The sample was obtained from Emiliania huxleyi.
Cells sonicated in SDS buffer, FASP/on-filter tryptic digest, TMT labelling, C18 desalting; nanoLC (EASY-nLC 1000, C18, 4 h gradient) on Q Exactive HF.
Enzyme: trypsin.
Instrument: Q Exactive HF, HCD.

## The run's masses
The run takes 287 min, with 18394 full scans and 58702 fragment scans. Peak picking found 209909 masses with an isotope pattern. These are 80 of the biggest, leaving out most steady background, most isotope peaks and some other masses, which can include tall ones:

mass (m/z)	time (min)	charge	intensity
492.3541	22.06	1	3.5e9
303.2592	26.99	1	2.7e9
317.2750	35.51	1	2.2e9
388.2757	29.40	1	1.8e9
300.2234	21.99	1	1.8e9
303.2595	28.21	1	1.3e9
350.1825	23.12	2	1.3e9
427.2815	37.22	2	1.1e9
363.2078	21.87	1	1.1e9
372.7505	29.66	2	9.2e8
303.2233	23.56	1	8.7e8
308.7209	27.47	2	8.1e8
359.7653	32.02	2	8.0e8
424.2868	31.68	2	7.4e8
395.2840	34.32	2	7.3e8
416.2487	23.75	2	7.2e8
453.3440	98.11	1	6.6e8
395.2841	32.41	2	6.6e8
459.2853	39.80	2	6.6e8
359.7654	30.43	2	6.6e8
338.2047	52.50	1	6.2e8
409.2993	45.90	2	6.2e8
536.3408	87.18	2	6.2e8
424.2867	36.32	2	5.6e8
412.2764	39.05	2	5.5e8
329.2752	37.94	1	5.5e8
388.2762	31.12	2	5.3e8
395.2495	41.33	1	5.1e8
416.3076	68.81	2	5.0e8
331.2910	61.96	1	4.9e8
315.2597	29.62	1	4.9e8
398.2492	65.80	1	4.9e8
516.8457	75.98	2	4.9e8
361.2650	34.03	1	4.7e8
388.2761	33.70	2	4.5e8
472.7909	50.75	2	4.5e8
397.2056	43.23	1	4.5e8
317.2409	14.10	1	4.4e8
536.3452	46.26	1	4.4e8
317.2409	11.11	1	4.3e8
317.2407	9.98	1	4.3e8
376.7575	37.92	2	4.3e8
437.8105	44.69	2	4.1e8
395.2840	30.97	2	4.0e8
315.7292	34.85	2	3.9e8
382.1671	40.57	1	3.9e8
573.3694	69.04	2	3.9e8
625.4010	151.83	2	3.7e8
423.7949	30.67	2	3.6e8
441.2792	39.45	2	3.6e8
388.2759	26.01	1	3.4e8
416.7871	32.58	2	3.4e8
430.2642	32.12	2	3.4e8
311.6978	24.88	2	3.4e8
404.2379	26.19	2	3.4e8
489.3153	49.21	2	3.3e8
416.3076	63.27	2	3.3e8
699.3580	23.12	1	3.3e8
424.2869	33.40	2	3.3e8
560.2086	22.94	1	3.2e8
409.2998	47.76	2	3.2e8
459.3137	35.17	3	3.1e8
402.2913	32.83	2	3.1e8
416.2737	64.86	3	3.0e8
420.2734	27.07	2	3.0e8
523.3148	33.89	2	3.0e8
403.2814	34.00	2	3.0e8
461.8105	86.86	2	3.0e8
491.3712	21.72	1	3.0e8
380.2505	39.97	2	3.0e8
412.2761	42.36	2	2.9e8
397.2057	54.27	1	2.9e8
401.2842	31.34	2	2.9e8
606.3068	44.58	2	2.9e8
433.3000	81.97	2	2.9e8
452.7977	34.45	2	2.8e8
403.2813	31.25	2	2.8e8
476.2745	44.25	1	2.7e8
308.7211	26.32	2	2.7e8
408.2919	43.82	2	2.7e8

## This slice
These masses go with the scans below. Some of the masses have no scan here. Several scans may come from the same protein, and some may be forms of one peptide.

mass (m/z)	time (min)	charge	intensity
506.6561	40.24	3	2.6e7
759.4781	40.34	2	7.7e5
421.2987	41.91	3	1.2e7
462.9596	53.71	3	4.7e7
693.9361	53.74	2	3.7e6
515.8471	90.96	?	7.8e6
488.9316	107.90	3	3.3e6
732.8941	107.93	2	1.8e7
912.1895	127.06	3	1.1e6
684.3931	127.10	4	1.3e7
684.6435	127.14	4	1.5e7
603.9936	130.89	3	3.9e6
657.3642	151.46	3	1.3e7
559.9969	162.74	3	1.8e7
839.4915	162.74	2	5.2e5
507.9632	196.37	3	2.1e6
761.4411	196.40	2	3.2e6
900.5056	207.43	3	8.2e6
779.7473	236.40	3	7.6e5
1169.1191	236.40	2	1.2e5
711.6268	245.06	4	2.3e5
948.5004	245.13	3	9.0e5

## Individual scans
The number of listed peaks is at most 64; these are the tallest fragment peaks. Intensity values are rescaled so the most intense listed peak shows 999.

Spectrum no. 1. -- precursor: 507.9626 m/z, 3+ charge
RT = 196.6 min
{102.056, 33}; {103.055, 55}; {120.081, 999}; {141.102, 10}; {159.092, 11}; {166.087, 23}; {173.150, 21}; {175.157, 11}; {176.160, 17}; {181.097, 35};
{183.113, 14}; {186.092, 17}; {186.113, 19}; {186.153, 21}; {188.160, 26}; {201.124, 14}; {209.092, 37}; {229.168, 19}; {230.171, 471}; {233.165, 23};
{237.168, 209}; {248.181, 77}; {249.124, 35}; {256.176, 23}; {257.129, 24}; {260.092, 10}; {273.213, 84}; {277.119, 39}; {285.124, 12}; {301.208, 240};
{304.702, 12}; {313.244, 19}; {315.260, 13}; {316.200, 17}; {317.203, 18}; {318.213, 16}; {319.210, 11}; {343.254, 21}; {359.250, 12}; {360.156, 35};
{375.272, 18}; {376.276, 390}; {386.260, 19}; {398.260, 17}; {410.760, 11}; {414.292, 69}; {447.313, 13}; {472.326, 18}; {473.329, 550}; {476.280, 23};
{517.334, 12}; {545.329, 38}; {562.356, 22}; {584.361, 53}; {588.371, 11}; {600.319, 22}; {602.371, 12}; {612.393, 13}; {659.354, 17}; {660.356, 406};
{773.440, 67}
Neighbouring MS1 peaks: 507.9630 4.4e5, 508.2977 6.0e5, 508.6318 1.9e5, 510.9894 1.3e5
Peptide call: (+229.16)-APFDLFEPK(+229.16)
Match probability: 0.99
From: Histidine kinase/HSP90-like ATPase domain-containing protein (EHUX00137_LOCUS41615, A0A7S3X1I3)
Fragment ions: 102.056 = imm E | 120.081 = imm F | 230.171 = intact tag | 237.168 = y2++ | 249.124 = internal-FE-CO | 273.213 = a1+ | 277.119 = internal-FE | 301.208 = b1+ | 359.250 = y1-NH3+ | 360.156 = internal-PFD | 376.276 = y1+ | 398.260 = b2+ | 473.329 = y2+ | 517.334 = a3+ | 545.329 = b3+ | 584.361 = y3-H2O+ | 602.371 = y3+ | 660.356 = b4+ | 773.440 = b5+

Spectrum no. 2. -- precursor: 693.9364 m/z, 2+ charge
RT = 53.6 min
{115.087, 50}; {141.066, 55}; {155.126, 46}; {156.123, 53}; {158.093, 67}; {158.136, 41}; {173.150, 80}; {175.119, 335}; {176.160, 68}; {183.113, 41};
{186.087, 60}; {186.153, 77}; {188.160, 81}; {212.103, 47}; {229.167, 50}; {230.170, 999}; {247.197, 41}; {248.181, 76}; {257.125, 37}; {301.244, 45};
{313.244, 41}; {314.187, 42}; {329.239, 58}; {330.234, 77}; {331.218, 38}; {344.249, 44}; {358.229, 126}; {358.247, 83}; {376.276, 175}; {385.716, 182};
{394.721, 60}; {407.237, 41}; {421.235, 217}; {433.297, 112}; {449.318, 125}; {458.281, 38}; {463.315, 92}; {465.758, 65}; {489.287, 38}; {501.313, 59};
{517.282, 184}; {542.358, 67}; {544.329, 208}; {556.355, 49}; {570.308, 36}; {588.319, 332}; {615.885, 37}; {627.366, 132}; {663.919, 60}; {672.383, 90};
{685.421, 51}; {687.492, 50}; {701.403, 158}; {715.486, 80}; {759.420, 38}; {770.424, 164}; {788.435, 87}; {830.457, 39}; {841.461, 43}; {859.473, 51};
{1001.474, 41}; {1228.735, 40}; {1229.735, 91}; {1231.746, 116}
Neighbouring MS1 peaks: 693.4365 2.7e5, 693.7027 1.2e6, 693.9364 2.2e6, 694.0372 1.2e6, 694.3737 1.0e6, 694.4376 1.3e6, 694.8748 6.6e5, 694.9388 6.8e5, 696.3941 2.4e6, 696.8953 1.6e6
Peptide call: (+229.16)-QK(+229.16)PIWTR
Match probability: 0.95
From: Histidine kinase/HSP90-like ATPase domain-containing protein (EHUX00137_LOCUS41615, A0A7S3X1I3)
Fragment ions: 158.093 = y1-NH3+ | 175.119 = y1+ | 230.170 = intact tag | 330.234 = a1+ | 358.229 = b1+ | 463.315 = b4++ | 556.355 = b5++ | 672.383 = y5+ | 685.421 = precursor-NH3++ | 687.492 = a2+ | 715.486 = b2+

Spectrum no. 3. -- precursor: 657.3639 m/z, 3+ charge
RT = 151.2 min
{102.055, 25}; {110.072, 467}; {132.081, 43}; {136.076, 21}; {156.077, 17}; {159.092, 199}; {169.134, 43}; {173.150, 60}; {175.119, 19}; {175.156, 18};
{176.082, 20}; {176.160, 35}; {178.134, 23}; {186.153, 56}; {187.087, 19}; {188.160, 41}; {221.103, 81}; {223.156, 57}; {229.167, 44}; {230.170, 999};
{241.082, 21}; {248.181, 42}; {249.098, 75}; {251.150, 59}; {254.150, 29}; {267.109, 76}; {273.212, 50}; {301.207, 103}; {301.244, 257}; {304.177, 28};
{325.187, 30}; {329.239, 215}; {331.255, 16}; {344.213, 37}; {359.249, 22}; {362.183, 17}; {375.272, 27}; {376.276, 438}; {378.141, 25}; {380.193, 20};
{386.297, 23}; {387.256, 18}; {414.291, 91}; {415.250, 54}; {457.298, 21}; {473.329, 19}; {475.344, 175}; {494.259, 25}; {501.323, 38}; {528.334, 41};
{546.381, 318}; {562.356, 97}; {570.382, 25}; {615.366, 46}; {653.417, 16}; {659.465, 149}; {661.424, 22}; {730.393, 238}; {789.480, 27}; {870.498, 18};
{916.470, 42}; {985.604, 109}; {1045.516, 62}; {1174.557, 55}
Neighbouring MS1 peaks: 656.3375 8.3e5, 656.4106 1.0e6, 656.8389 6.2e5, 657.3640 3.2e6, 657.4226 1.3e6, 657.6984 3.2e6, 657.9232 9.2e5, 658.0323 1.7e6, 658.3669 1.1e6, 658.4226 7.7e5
Peptide call: (+229.16)-ALSNDWEEHLAVK(+229.16)
Match probability: 0.99
From: Histidine kinase/HSP90-like ATPase domain-containing protein (EHUX00137_LOCUS41615, A0A7S3X1I3)
Fragment ions: 102.055 = imm E | 110.072 = imm H | 159.092 = imm W | 223.156 = internal-HL-CO | 230.170 = intact tag | 249.098 = internal-EH-H2O | 251.150 = internal-HL | 267.109 = internal-EH | 273.212 = a1+ | 301.207 = b1+ | 359.249 = y1-NH3+ | 362.183 = internal-EHL-H2O | 376.276 = y1+ | 380.193 = internal-EHL | 386.297 = a2+ | 414.291 = b2+ | 473.329 = a3+ | 475.344 = y2+ | 501.323 = b3+ | 546.381 = y3+ | 615.366 = b4+ | 659.465 = y4+ | 730.393 = b5+ | 916.470 = b6+ | 1045.516 = b7+ | 1174.557 = b8+

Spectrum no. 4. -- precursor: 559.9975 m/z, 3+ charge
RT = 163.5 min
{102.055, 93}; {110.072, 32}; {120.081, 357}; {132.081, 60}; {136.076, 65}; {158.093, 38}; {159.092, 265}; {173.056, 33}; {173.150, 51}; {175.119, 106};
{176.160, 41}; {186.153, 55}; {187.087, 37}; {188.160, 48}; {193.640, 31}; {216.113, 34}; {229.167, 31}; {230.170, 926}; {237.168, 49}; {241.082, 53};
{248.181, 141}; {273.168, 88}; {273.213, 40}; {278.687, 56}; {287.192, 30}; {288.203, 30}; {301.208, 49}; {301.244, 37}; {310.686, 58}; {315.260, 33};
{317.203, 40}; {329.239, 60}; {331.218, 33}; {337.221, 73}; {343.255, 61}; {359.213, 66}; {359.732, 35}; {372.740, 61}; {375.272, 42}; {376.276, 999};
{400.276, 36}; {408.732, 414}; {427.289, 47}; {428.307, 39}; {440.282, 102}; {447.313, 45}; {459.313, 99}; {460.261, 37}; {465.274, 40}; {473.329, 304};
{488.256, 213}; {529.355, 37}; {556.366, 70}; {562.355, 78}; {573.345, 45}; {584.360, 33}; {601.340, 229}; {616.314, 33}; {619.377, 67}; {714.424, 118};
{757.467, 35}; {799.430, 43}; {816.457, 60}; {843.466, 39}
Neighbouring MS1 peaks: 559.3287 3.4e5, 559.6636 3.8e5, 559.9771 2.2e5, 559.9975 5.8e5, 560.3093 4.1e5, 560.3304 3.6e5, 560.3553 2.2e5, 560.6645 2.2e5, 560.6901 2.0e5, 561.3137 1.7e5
Relative to scan 1, this peptide measures about 156.10 Da heavier. Recurring here: that scan's y1+, y2+ and y2++. Shifted by that mass: that scan's b4+ to 816.457 (b5+ here).
Peptide call: (+229.16)-RAPFDLFEPK(+229.16)
Match probability: 0.98
From: Histidine kinase/HSP90-like ATPase domain-containing protein (EHUX00137_LOCUS41615, A0A7S3X1I3)
Fragment ions: 102.055 = imm E | 120.081 = imm F | 193.640 = b1++ | 230.170 = intact tag | 237.168 = y2++ | 376.276 = y1+ | 408.732 = b5++ | 440.282 = b2-NH3+ | 465.274 = b6++ | 473.329 = y2+ | 584.360 = y3-H2O+ | 799.430 = b5-NH3+ | 816.457 = b5+

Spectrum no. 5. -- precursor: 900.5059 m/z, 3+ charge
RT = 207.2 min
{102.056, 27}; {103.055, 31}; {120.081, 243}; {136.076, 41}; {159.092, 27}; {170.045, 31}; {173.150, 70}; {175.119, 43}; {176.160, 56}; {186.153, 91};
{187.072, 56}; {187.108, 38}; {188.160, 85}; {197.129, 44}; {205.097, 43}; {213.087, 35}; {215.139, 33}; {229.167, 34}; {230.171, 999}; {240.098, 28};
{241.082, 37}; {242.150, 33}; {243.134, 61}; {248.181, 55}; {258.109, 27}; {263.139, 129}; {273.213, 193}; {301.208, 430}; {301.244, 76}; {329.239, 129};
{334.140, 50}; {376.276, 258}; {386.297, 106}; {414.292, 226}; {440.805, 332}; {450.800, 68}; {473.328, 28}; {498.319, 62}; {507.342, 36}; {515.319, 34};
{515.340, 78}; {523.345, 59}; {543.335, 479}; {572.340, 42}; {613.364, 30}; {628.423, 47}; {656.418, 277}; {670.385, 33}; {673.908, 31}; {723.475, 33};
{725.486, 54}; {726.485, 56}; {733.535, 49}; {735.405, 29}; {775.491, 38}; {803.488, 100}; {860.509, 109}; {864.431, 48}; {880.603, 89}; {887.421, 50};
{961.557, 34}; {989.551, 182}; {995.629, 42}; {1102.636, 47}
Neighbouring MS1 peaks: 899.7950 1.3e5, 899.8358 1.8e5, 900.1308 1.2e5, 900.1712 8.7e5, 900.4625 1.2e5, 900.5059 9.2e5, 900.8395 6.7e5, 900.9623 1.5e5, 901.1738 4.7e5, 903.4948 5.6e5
Peptide call: (+229.16)-AIELFGEIQENTEDFK(+229.16)K(+229.16) isolated at M+1
Match probability: 0.99
From: Histidine kinase/HSP90-like ATPase domain-containing protein (EHUX00137_LOCUS41615, A0A7S3X1I3)
Fragment ions: 102.056 = imm E | 120.081 = imm F | 187.072 = internal-GE | 205.097 = internal-FG | 215.139 = internal-IE-CO | 230.171 = intact tag | 240.098 = internal-QE-H2O | 242.150 = internal-IQ | 243.134 = internal-IE | 258.109 = internal-QE | 273.213 = a1+ | 301.208 = b1+ | 334.140 = internal-FGE | 376.276 = y1+ | 386.297 = a2+ | 414.292 = b2+ | 440.805 = y3++ | 498.319 = y4++ | 515.340 = a3+ | 543.335 = b3+ | 613.364 = y6++ | 628.423 = a4+ | 656.418 = b4+ | 670.385 = y7++ | 733.535 = y2+ | 775.491 = a5+ | 803.488 = b5+ | 860.509 = b6+ | 880.603 = y3+ | 961.557 = a7+ | 989.551 = b7+ | 995.629 = y4+ | 1102.636 = b8+

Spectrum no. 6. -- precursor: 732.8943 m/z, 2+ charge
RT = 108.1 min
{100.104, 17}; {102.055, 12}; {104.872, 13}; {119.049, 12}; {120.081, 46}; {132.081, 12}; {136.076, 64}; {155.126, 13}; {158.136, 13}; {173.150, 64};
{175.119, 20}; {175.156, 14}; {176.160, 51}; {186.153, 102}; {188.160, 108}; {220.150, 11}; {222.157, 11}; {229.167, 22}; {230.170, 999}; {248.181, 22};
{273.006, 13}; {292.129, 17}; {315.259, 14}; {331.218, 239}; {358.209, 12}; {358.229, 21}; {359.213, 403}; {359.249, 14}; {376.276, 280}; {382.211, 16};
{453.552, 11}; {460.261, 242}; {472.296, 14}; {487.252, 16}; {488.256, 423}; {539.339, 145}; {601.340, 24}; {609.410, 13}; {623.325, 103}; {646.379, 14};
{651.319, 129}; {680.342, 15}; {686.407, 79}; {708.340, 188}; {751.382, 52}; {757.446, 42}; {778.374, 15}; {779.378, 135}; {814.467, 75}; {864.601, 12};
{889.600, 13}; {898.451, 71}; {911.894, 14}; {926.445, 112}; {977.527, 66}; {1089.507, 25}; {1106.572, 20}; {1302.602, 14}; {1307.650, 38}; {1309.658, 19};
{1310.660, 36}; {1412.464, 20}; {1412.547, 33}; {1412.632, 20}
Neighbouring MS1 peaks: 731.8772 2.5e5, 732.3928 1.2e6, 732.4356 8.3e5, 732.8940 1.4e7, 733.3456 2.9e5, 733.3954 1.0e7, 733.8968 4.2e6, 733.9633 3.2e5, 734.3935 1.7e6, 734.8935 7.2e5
Peptide call: (+229.16)-EEYGAFYK(+229.16)
Match probability: 0.99
From: Histidine kinase/HSP90-like ATPase domain-containing protein (EHUX00137_LOCUS41615, A0A7S3X1I3)
Fragment ions: 102.055 = imm E | 120.081 = imm F | 136.076 = imm Y | 230.170 = intact tag | 292.129 = internal-YGA | 331.218 = a1+ | 359.213 = b1+ | 359.249 = y1-NH3+ | 376.276 = y1+ | 460.261 = a2+ | 488.256 = b2+ | 539.339 = y2+ | 623.325 = a3+ | 651.319 = b3+ | 680.342 = a4+ | 686.407 = y3+ | 708.340 = b4+ | 751.382 = a5+ | 757.446 = y4+ | 779.378 = b5+ | 814.467 = y5+ | 898.451 = a6+ | 926.445 = b6+ | 977.527 = y6+ | 1089.507 = b7+ | 1106.572 = y7+

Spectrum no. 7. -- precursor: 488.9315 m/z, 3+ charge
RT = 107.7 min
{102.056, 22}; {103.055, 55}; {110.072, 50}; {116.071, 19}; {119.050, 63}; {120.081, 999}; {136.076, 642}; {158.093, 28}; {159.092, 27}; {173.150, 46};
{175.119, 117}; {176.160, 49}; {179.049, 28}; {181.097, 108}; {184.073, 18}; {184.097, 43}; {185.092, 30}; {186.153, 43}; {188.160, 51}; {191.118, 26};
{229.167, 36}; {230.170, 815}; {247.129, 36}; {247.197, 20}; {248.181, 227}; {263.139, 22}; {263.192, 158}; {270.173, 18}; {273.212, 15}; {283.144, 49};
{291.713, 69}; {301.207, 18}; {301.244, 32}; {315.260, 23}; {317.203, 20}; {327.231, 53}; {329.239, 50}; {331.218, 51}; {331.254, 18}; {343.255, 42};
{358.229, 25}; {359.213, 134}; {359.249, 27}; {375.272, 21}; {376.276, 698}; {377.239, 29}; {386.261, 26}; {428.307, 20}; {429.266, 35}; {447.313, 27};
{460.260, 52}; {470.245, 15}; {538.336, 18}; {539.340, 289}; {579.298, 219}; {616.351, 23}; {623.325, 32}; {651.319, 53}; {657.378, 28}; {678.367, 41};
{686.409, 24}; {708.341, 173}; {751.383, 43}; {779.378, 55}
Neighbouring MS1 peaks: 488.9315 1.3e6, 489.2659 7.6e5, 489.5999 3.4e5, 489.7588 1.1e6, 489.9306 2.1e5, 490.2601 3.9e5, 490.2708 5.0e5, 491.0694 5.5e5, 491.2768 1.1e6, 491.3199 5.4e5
Same neutral mass as scan 6, at another charge and at about the same time. The peaks in common include scan 6's b1+, b3+, b4+, b5+, y1+, y2+ and y3+.
Peptide call: (+229.16)-EEYGAFYK(+229.16)
Match probability: 0.98
From: Histidine kinase/HSP90-like ATPase domain-containing protein (EHUX00137_LOCUS41615, A0A7S3X1I3)
Fragment ions: 102.056 = imm E | 120.081 = imm F | 136.076 = imm Y | 230.170 = intact tag | 270.173 = y2++ | 331.218 = a1+ | 359.213 = b1+ | 359.249 = y1-NH3+ | 376.276 = y1+ | 460.260 = a2+ | 470.245 = b2-H2O+ | 539.340 = y2+ | 623.325 = a3+ | 651.319 = b3+ | 686.409 = y3+ | 708.341 = b4+ | 751.383 = a5+ | 779.378 = b5+

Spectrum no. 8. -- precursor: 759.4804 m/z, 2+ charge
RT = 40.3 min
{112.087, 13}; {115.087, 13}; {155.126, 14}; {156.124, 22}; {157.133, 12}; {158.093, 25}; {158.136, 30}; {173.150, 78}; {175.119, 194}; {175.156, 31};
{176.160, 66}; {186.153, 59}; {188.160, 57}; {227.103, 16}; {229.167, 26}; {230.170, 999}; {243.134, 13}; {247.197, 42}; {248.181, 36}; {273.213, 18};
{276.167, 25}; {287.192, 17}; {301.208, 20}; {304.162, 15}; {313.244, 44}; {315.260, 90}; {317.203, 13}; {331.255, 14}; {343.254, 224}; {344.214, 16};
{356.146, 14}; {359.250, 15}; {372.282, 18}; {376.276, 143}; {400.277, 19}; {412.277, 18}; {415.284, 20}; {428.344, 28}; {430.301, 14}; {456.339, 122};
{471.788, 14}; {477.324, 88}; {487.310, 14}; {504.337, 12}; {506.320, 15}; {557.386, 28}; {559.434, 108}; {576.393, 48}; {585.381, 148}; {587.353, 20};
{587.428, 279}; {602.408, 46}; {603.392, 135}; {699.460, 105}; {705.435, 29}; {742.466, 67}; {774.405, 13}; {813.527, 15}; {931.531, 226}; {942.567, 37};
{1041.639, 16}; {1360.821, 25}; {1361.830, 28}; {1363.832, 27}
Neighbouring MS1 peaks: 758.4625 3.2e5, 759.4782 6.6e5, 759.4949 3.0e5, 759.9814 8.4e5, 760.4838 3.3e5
Peptide call: (+229.16)-K(+229.16)PEEVTK(+229.16)
Match probability: 0.95
From: Histidine kinase/HSP90-like ATPase domain-containing protein (EHUX00137_LOCUS41615, A0A7S3X1I3)
Fragment ions: 230.170 = intact tag | 344.214 = y4-H2O++ | 356.146 = internal-PEE | 359.250 = y1-NH3+ | 376.276 = y1+ | 471.788 = b4++ | 477.324 = y2+ | 559.434 = a1+ | 576.393 = y3+ | 587.428 = b1+ | 705.435 = y4+ | 813.527 = b3+ | 931.531 = y6+ | 942.567 = b4+ | 1041.639 = b5+

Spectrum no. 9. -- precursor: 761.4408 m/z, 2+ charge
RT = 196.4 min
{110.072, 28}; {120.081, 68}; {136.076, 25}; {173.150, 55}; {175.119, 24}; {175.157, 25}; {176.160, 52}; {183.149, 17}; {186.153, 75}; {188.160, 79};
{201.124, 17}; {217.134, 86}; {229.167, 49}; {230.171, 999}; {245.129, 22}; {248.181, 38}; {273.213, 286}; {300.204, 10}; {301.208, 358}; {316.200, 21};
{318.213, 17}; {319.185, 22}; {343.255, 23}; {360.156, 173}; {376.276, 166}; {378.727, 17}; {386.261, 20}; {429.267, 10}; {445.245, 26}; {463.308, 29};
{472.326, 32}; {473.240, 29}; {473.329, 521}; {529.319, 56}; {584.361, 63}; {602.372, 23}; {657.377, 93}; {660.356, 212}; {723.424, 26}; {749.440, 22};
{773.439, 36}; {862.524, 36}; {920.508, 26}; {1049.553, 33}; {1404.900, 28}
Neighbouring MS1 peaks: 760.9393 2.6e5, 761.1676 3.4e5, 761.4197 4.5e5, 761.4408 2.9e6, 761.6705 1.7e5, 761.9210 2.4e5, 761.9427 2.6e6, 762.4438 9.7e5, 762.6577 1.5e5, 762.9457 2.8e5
Same neutral mass as scan 1, at another charge and at about the same time. Shared peaks include scan 1's b1+, b4+, b5+, y1+, y2+ and y3+.
Peptide call: (+229.16)-APFDLFEPK(+229.16)
Match probability: 0.99
From: Histidine kinase/HSP90-like ATPase domain-containing protein (EHUX00137_LOCUS41615, A0A7S3X1I3)
Fragment ions: 120.081 = imm F | 217.134 = internal-PF-CO | 230.171 = intact tag | 245.129 = internal-PF | 273.213 = a1+ | 301.208 = b1+ | 360.156 = internal-PFD | 376.276 = y1+ | 473.240 = internal-PFDL | 473.329 = y2+ | 584.361 = y3-H2O+ | 602.372 = y3+ | 660.356 = b4+ | 749.440 = y4+ | 773.439 = b5+ | 862.524 = y5+ | 920.508 = b6+ | 1049.553 = b7+

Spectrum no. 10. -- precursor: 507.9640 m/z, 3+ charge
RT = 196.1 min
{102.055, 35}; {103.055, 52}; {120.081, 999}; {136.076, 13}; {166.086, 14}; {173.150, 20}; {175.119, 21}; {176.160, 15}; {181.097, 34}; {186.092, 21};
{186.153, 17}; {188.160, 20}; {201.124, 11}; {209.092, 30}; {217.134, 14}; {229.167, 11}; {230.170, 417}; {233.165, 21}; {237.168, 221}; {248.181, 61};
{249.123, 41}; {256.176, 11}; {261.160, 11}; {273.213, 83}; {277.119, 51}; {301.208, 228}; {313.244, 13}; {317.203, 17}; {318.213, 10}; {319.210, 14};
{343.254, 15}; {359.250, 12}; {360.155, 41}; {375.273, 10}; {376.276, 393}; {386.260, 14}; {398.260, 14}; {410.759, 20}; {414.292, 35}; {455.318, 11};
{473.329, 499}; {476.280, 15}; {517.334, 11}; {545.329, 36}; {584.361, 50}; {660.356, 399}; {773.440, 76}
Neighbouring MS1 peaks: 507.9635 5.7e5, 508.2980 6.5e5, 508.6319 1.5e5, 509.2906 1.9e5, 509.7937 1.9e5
The same neutral mass as scan 9, at another charge and at about the same time. Recurring here: scan 9's b1+, b4+, b5+, y1+ and y2+.
Peptide call: (+229.16)-APFDLFEPK(+229.16)
Match probability: 0.99
From: Histidine kinase/HSP90-like ATPase domain-containing protein (EHUX00137_LOCUS41615, A0A7S3X1I3)
Fragment ions: 102.055 = imm E | 120.081 = imm F | 230.170 = intact tag | 233.165 = internal-LF-CO | 237.168 = y2++ | 249.123 = internal-FE-CO | 261.160 = internal-LF | 273.213 = a1+ | 277.119 = internal-FE | 301.208 = b1+ | 359.250 = y1-NH3+ | 360.155 = internal-PFD | 376.276 = y1+ | 398.260 = b2+ | 455.318 = y2-H2O+ | 473.329 = y2+ | 517.334 = a3+ | 545.329 = b3+ | 584.361 = y3-H2O+ | 660.356 = b4+ | 773.440 = b5+

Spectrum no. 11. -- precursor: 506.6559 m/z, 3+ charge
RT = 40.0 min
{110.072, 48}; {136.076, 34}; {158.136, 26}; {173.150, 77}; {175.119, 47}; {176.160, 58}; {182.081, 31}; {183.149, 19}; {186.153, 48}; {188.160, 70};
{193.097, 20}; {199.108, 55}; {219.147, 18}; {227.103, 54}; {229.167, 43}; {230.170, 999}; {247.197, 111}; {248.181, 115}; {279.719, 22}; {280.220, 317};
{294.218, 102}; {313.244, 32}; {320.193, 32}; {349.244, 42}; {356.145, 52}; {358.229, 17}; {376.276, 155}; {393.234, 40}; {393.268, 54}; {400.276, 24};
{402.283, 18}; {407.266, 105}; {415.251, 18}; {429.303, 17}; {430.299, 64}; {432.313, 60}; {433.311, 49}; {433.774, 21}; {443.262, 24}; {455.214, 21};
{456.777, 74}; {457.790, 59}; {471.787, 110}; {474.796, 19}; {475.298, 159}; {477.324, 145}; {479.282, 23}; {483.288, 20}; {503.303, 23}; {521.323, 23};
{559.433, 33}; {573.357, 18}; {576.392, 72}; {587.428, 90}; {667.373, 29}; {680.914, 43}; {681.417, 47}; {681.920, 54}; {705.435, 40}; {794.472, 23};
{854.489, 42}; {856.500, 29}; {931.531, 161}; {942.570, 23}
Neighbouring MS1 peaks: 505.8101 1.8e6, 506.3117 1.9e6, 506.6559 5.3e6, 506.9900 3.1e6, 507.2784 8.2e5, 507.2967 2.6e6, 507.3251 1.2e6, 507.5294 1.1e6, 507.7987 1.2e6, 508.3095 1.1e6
The same neutral mass as scan 8, at another charge and at about the same time. Recurring here: scan 8's b1+, b4+, b4++, y1+, y2+, y3+, y4+ and y6+.
Peptide call: (+229.16)-K(+229.16)PEEVTK(+229.16)
Match probability: 0.99
From: Histidine kinase/HSP90-like ATPase domain-containing protein (EHUX00137_LOCUS41615, A0A7S3X1I3)
Fragment ions: 230.170 = intact tag | 294.218 = b1++ | 356.145 = internal-PEE | 376.276 = y1+ | 407.266 = b3++ | 455.214 = internal-PEEV | 471.787 = b4++ | 477.324 = y2+ | 521.323 = b5++ | 559.433 = a1+ | 576.392 = y3+ | 587.428 = b1+ | 705.435 = y4+ | 931.531 = y6+ | 942.570 = b4+

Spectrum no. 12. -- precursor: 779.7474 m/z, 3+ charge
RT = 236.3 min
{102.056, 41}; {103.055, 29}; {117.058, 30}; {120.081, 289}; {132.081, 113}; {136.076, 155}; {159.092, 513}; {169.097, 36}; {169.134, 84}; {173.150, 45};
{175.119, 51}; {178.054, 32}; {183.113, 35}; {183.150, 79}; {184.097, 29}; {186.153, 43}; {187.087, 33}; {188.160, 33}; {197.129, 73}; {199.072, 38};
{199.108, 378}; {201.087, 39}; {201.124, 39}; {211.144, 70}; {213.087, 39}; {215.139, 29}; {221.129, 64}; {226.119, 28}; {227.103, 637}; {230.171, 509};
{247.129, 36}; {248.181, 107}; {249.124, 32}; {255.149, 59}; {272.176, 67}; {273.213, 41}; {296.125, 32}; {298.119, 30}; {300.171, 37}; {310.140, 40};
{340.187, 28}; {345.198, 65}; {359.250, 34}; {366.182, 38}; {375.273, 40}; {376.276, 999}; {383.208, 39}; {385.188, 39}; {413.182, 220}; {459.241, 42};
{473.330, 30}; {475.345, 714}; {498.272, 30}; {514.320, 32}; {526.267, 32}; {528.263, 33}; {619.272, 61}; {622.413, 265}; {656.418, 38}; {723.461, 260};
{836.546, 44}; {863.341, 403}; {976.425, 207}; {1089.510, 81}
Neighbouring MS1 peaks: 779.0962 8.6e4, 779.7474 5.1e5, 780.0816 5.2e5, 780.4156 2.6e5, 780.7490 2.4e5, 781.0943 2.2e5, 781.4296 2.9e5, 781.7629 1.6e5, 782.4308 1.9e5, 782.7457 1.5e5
Peptide call: (+229.16)-DNC(+57.02)EDLIPEWLTFVK(+229.16)
Match probability: 0.99
From: Histidine kinase/HSP90-like ATPase domain-containing protein (EHUX00137_LOCUS41615, A0A7S3X1I3)
Fragment ions: 102.056 = imm E | 120.081 = imm F | 159.092 = imm W | 183.150 = internal-IP-CO | 197.129 = internal-LT-H2O | 199.108 = internal-PE-CO | 211.144 = internal-IP | 215.139 = internal-LT | 221.129 = internal-TF-CO | 227.103 = internal-PE | 230.171 = intact tag | 249.124 = internal-TF | 272.176 = internal-WL-CO | 300.171 = internal-WL | 340.187 = internal-IPE | 345.198 = b1+ | 359.250 = y1-NH3+ | 376.276 = y1+ | 413.182 = internal-PEW | 459.241 = b2+ | 475.345 = y2+ | 526.267 = internal-IPEW | 619.272 = b3+ | 622.413 = y3+ | 723.461 = y4+ | 836.546 = y5+ | 863.341 = b5+ | 976.425 = b6+ | 1089.510 = b7+

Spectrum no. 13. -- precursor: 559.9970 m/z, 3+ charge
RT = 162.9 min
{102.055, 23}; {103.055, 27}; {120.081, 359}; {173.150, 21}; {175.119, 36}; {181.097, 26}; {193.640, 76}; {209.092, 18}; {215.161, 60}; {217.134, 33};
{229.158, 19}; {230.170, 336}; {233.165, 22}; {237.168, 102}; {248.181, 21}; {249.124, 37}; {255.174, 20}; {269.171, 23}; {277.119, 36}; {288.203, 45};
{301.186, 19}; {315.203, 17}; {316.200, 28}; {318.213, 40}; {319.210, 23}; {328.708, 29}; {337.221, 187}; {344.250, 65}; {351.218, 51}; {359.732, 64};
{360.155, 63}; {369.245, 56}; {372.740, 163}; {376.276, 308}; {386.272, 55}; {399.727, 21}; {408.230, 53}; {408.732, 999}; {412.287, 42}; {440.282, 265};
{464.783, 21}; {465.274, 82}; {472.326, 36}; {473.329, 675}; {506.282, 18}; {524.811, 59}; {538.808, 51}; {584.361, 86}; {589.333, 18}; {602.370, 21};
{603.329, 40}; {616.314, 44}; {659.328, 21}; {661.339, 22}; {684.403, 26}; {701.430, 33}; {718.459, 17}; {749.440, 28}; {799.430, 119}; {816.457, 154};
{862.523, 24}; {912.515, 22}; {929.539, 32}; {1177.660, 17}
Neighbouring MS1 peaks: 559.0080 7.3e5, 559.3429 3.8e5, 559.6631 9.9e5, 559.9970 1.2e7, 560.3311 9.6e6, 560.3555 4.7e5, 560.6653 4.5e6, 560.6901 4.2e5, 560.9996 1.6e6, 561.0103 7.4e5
The same precursor as scan 4. The peaks in common include scan 4's b1++, b5+, b5++, b6++, y1+, y2+ and y2++.
Peptide call: (+229.16)-RAPFDLFEPK(+229.16)
Match probability: 0.99
From: Histidine kinase/HSP90-like ATPase domain-containing protein (EHUX00137_LOCUS41615, A0A7S3X1I3)
Fragment ions: 102.055 = imm E | 120.081 = imm F | 193.640 = b1++ | 229.158 = b2++ | 230.170 = intact tag | 237.168 = y2++ | 249.124 = internal-FE-CO | 269.171 = b3-NH3++ | 277.119 = internal-FE | 351.218 = b4++ | 360.155 = internal-PFD | 376.276 = y1+ | 386.272 = b1+ | 399.727 = b5-H2O++ | 408.732 = b5++ | 440.282 = b2-NH3+ | 465.274 = b6++ | 473.329 = y2+ | 538.808 = b7++ | 584.361 = y3-H2O+ | 602.370 = y3+ | 603.329 = b8++ | 684.403 = b4-NH3+ | 701.430 = b4+ | 749.440 = y4+ | 799.430 = b5-NH3+ | 816.457 = b5+ | 862.523 = y5+ | 912.515 = b6-NH3+ | 929.539 = b6+

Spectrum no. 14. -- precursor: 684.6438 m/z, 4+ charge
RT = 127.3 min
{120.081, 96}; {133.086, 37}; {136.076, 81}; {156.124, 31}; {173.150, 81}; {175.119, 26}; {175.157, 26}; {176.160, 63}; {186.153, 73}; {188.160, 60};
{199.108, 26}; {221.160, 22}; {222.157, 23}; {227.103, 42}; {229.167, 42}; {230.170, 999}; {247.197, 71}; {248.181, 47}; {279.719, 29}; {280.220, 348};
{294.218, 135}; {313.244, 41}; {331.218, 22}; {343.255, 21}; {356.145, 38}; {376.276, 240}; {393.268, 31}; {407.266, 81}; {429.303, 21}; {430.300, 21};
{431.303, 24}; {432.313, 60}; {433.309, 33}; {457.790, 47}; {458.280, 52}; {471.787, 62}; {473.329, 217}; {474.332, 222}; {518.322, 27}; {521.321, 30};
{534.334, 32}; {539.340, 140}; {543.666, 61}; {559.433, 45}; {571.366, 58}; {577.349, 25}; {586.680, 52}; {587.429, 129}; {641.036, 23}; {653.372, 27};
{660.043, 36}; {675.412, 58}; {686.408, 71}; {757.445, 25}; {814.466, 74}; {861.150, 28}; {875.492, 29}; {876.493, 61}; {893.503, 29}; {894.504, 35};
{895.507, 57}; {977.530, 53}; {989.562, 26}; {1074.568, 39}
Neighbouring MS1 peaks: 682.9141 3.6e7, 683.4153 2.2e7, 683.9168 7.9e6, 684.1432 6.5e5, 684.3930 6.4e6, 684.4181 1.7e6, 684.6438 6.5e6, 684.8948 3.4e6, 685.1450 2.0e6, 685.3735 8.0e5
Peptide call: (+229.16)-K(+229.16)PEEVTK(+229.16)EEYGAFYK(+229.16) isolated at M+1
Match probability: 0.99
From: Histidine kinase/HSP90-like ATPase domain-containing protein (EHUX00137_LOCUS41615, A0A7S3X1I3)
Fragment ions: 120.081 = imm F | 136.076 = imm Y | 230.170 = intact tag | 294.218 = b1++ | 356.145 = internal-PEE | 376.276 = y1+ | 407.266 = b3++ | 471.787 = b4++ | 521.321 = b5++ | 539.340 = y2+ | 543.666 = b8+++ | 559.433 = a1+ | 586.680 = b9+++ | 587.429 = b1+ | 641.036 = b10+++ | 660.043 = b11+++ | 686.408 = y3+ | 757.445 = y4+ | 814.466 = y5+ | 977.530 = y6+ | 989.562 = b11++ | 1074.568 = y14++

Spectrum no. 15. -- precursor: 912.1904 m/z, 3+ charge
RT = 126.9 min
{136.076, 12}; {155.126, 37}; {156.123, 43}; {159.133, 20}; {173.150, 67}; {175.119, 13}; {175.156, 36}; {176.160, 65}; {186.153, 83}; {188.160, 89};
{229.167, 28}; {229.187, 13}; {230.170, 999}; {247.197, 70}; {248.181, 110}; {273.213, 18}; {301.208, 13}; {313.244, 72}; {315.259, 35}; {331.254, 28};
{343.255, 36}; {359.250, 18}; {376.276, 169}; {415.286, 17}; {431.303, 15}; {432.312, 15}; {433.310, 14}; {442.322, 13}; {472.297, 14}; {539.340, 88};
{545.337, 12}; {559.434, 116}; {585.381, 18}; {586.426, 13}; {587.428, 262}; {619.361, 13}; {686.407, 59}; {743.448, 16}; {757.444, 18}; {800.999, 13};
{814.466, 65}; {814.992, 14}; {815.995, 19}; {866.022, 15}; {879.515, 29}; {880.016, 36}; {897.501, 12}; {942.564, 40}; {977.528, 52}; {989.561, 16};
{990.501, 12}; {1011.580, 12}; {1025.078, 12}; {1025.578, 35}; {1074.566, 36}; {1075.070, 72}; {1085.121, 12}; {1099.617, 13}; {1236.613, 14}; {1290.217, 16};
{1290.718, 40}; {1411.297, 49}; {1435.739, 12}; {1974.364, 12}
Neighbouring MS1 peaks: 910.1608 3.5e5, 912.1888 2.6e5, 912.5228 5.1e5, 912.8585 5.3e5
Against scan 8, this peptide measures about 1216.60 Da heavier. Recurring here: scan 8's b1+, b4+ and y1+.
Peptide call: (+229.16)-K(+229.16)PEEVTK(+229.16)EEYGAFYK(+229.16)
Match probability: 0.99
From: Histidine kinase/HSP90-like ATPase domain-containing protein (EHUX00137_LOCUS41615, A0A7S3X1I3)
Fragment ions: 136.076 = imm Y | 230.170 = intact tag | 359.250 = y1-NH3+ | 376.276 = y1+ | 539.340 = y2+ | 559.434 = a1+ | 587.428 = b1+ | 686.407 = y3+ | 757.444 = y4+ | 814.466 = y5+ | 814.992 = b8++ | 879.515 = b9++ | 880.016 = b9++ isotope | 942.564 = b4+ | 977.528 = y6+ | 989.561 = b11++ | 1025.078 = b12++ | 1074.566 = y14++ | 1075.070 = y14++ isotope

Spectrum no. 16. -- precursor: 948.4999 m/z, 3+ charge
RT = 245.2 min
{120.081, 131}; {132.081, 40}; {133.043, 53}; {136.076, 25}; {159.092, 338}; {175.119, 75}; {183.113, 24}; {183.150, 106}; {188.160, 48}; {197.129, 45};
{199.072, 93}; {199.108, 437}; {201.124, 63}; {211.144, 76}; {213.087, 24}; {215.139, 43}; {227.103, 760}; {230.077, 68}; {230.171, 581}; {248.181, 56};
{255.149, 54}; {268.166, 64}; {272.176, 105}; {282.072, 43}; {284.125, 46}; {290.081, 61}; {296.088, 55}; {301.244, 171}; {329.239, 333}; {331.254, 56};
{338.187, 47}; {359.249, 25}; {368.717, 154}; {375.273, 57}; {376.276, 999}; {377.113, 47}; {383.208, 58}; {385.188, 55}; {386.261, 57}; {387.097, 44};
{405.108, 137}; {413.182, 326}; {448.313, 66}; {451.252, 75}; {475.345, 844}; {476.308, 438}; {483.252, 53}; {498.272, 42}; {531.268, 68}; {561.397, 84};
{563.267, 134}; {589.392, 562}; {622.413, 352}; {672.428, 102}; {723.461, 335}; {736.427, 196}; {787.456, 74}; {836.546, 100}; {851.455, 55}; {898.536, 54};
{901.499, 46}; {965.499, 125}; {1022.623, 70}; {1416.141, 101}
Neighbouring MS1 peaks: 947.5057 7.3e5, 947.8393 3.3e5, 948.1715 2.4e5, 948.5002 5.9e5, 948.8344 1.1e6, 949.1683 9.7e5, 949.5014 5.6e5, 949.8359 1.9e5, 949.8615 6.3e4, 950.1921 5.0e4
Against scan 12, the neutral mass is about 506.26 Da heavier. Recurring here: that scan's y1+, y2+, y3+, y4+ and y5+. Shifted by that mass: that scan's b1+ to 851.455 (b5+ here), b2+ to 965.499 (b6+ here).
Peptide call: (+229.16)-VFIM(+15.99)DNC(+57.02)EDLIPEWLTFVK(+229.16)
Match probability: 0.99
From: Histidine kinase/HSP90-like ATPase domain-containing protein (EHUX00137_LOCUS41615, A0A7S3X1I3)
Fragment ions: 120.081 = imm F | 133.043 = imm C(cam) | 159.092 = imm W | 183.150 = internal-IP-CO | 197.129 = internal-LT-H2O | 199.108 = internal-PE-CO | 211.144 = internal-IP | 215.139 = internal-LT | 227.103 = internal-PE | 230.077 = internal-DN | 230.171 = intact tag | 290.081 = internal-C(+57.02)E | 301.244 = a1+ | 329.239 = b1+ | 359.249 = y1-NH3+ | 376.276 = y1+ | 377.113 = internal-M(+15.99)DN | 387.097 = internal-C(+57.02)ED-H2O | 405.108 = internal-C(+57.02)ED | 413.182 = internal-PEW | 448.313 = a2+ | 475.345 = y2+ | 476.308 = b2+ | 561.397 = a3+ | 589.392 = b3+ | 622.413 = y3+ | 672.428 = b4-CH4SO+ | 723.461 = y4+ | 736.427 = b4+ | 787.456 = b5-CH4SO+ | 836.546 = y5+ | 851.455 = b5+ | 901.499 = b6-CH4SO+ | 965.499 = b6+ | 1022.623 = y6+

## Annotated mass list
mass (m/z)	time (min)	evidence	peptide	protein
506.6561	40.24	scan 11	(+229.16)-K(+229.16)PEEVTK(+229.16)	Histidine kinase/HSP90-like ATPase domain-containing protein (A0A7S3X1I3)
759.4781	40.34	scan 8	(+229.16)-K(+229.16)PEEVTK(+229.16)	Histidine kinase/HSP90-like ATPase domain-containing protein (A0A7S3X1I3)
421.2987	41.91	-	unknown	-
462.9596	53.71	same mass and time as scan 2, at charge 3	(+229.16)-QK(+229.16)PIWTR	Histidine kinase/HSP90-like ATPase domain-containing protein (A0A7S3X1I3)
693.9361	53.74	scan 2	(+229.16)-QK(+229.16)PIWTR	Histidine kinase/HSP90-like ATPase domain-containing protein (A0A7S3X1I3)
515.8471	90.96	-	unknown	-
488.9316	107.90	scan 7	(+229.16)-EEYGAFYK(+229.16)	Histidine kinase/HSP90-like ATPase domain-containing protein (A0A7S3X1I3)
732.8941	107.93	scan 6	(+229.16)-EEYGAFYK(+229.16)	Histidine kinase/HSP90-like ATPase domain-containing protein (A0A7S3X1I3)
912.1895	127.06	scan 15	(+229.16)-K(+229.16)PEEVTK(+229.16)EEYGAFYK(+229.16)	Histidine kinase/HSP90-like ATPase domain-containing protein (A0A7S3X1I3)
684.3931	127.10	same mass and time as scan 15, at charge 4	(+229.16)-K(+229.16)PEEVTK(+229.16)EEYGAFYK(+229.16)	Histidine kinase/HSP90-like ATPase domain-containing protein (A0A7S3X1I3)
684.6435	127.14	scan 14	(+229.16)-K(+229.16)PEEVTK(+229.16)EEYGAFYK(+229.16) isolated at M+1	Histidine kinase/HSP90-like ATPase domain-containing protein (A0A7S3X1I3)
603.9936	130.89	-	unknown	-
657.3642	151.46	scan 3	(+229.16)-ALSNDWEEHLAVK(+229.16)	Histidine kinase/HSP90-like ATPase domain-containing protein (A0A7S3X1I3)
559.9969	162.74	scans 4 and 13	(+229.16)-RAPFDLFEPK(+229.16)	Histidine kinase/HSP90-like ATPase domain-containing protein (A0A7S3X1I3)
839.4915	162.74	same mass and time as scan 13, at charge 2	(+229.16)-RAPFDLFEPK(+229.16)	Histidine kinase/HSP90-like ATPase domain-containing protein (A0A7S3X1I3)
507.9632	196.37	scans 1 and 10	(+229.16)-APFDLFEPK(+229.16)	Histidine kinase/HSP90-like ATPase domain-containing protein (A0A7S3X1I3)
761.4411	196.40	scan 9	(+229.16)-APFDLFEPK(+229.16)	Histidine kinase/HSP90-like ATPase domain-containing protein (A0A7S3X1I3)
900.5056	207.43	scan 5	(+229.16)-AIELFGEIQENTEDFK(+229.16)K(+229.16) isolated at M+1	Histidine kinase/HSP90-like ATPase domain-containing protein (A0A7S3X1I3)
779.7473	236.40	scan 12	(+229.16)-DNC(+57.02)EDLIPEWLTFVK(+229.16)	Histidine kinase/HSP90-like ATPase domain-containing protein (A0A7S3X1I3)
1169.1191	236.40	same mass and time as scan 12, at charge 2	(+229.16)-DNC(+57.02)EDLIPEWLTFVK(+229.16)	Histidine kinase/HSP90-like ATPase domain-containing protein (A0A7S3X1I3)
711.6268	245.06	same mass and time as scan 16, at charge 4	(+229.16)-VFIM(+15.99)DNC(+57.02)EDLIPEWLTFVK(+229.16)	Histidine kinase/HSP90-like ATPase domain-containing protein (A0A7S3X1I3)
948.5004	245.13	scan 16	(+229.16)-VFIM(+15.99)DNC(+57.02)EDLIPEWLTFVK(+229.16)	Histidine kinase/HSP90-like ATPase domain-containing protein (A0A7S3X1I3)

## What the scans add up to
- Scans 1, 2, 3, 4, 5, 6, 7, 8, 9, 10, 11, 12, 13, 14, 15 and 16: 10 peptides of Histidine kinase/HSP90-like ATPase domain-containing protein (EHUX00137_LOCUS41615, A0A7S3X1I3). These scans cover residues 284-318, 337-346, 360-378 and 412-428 of its 719 residues.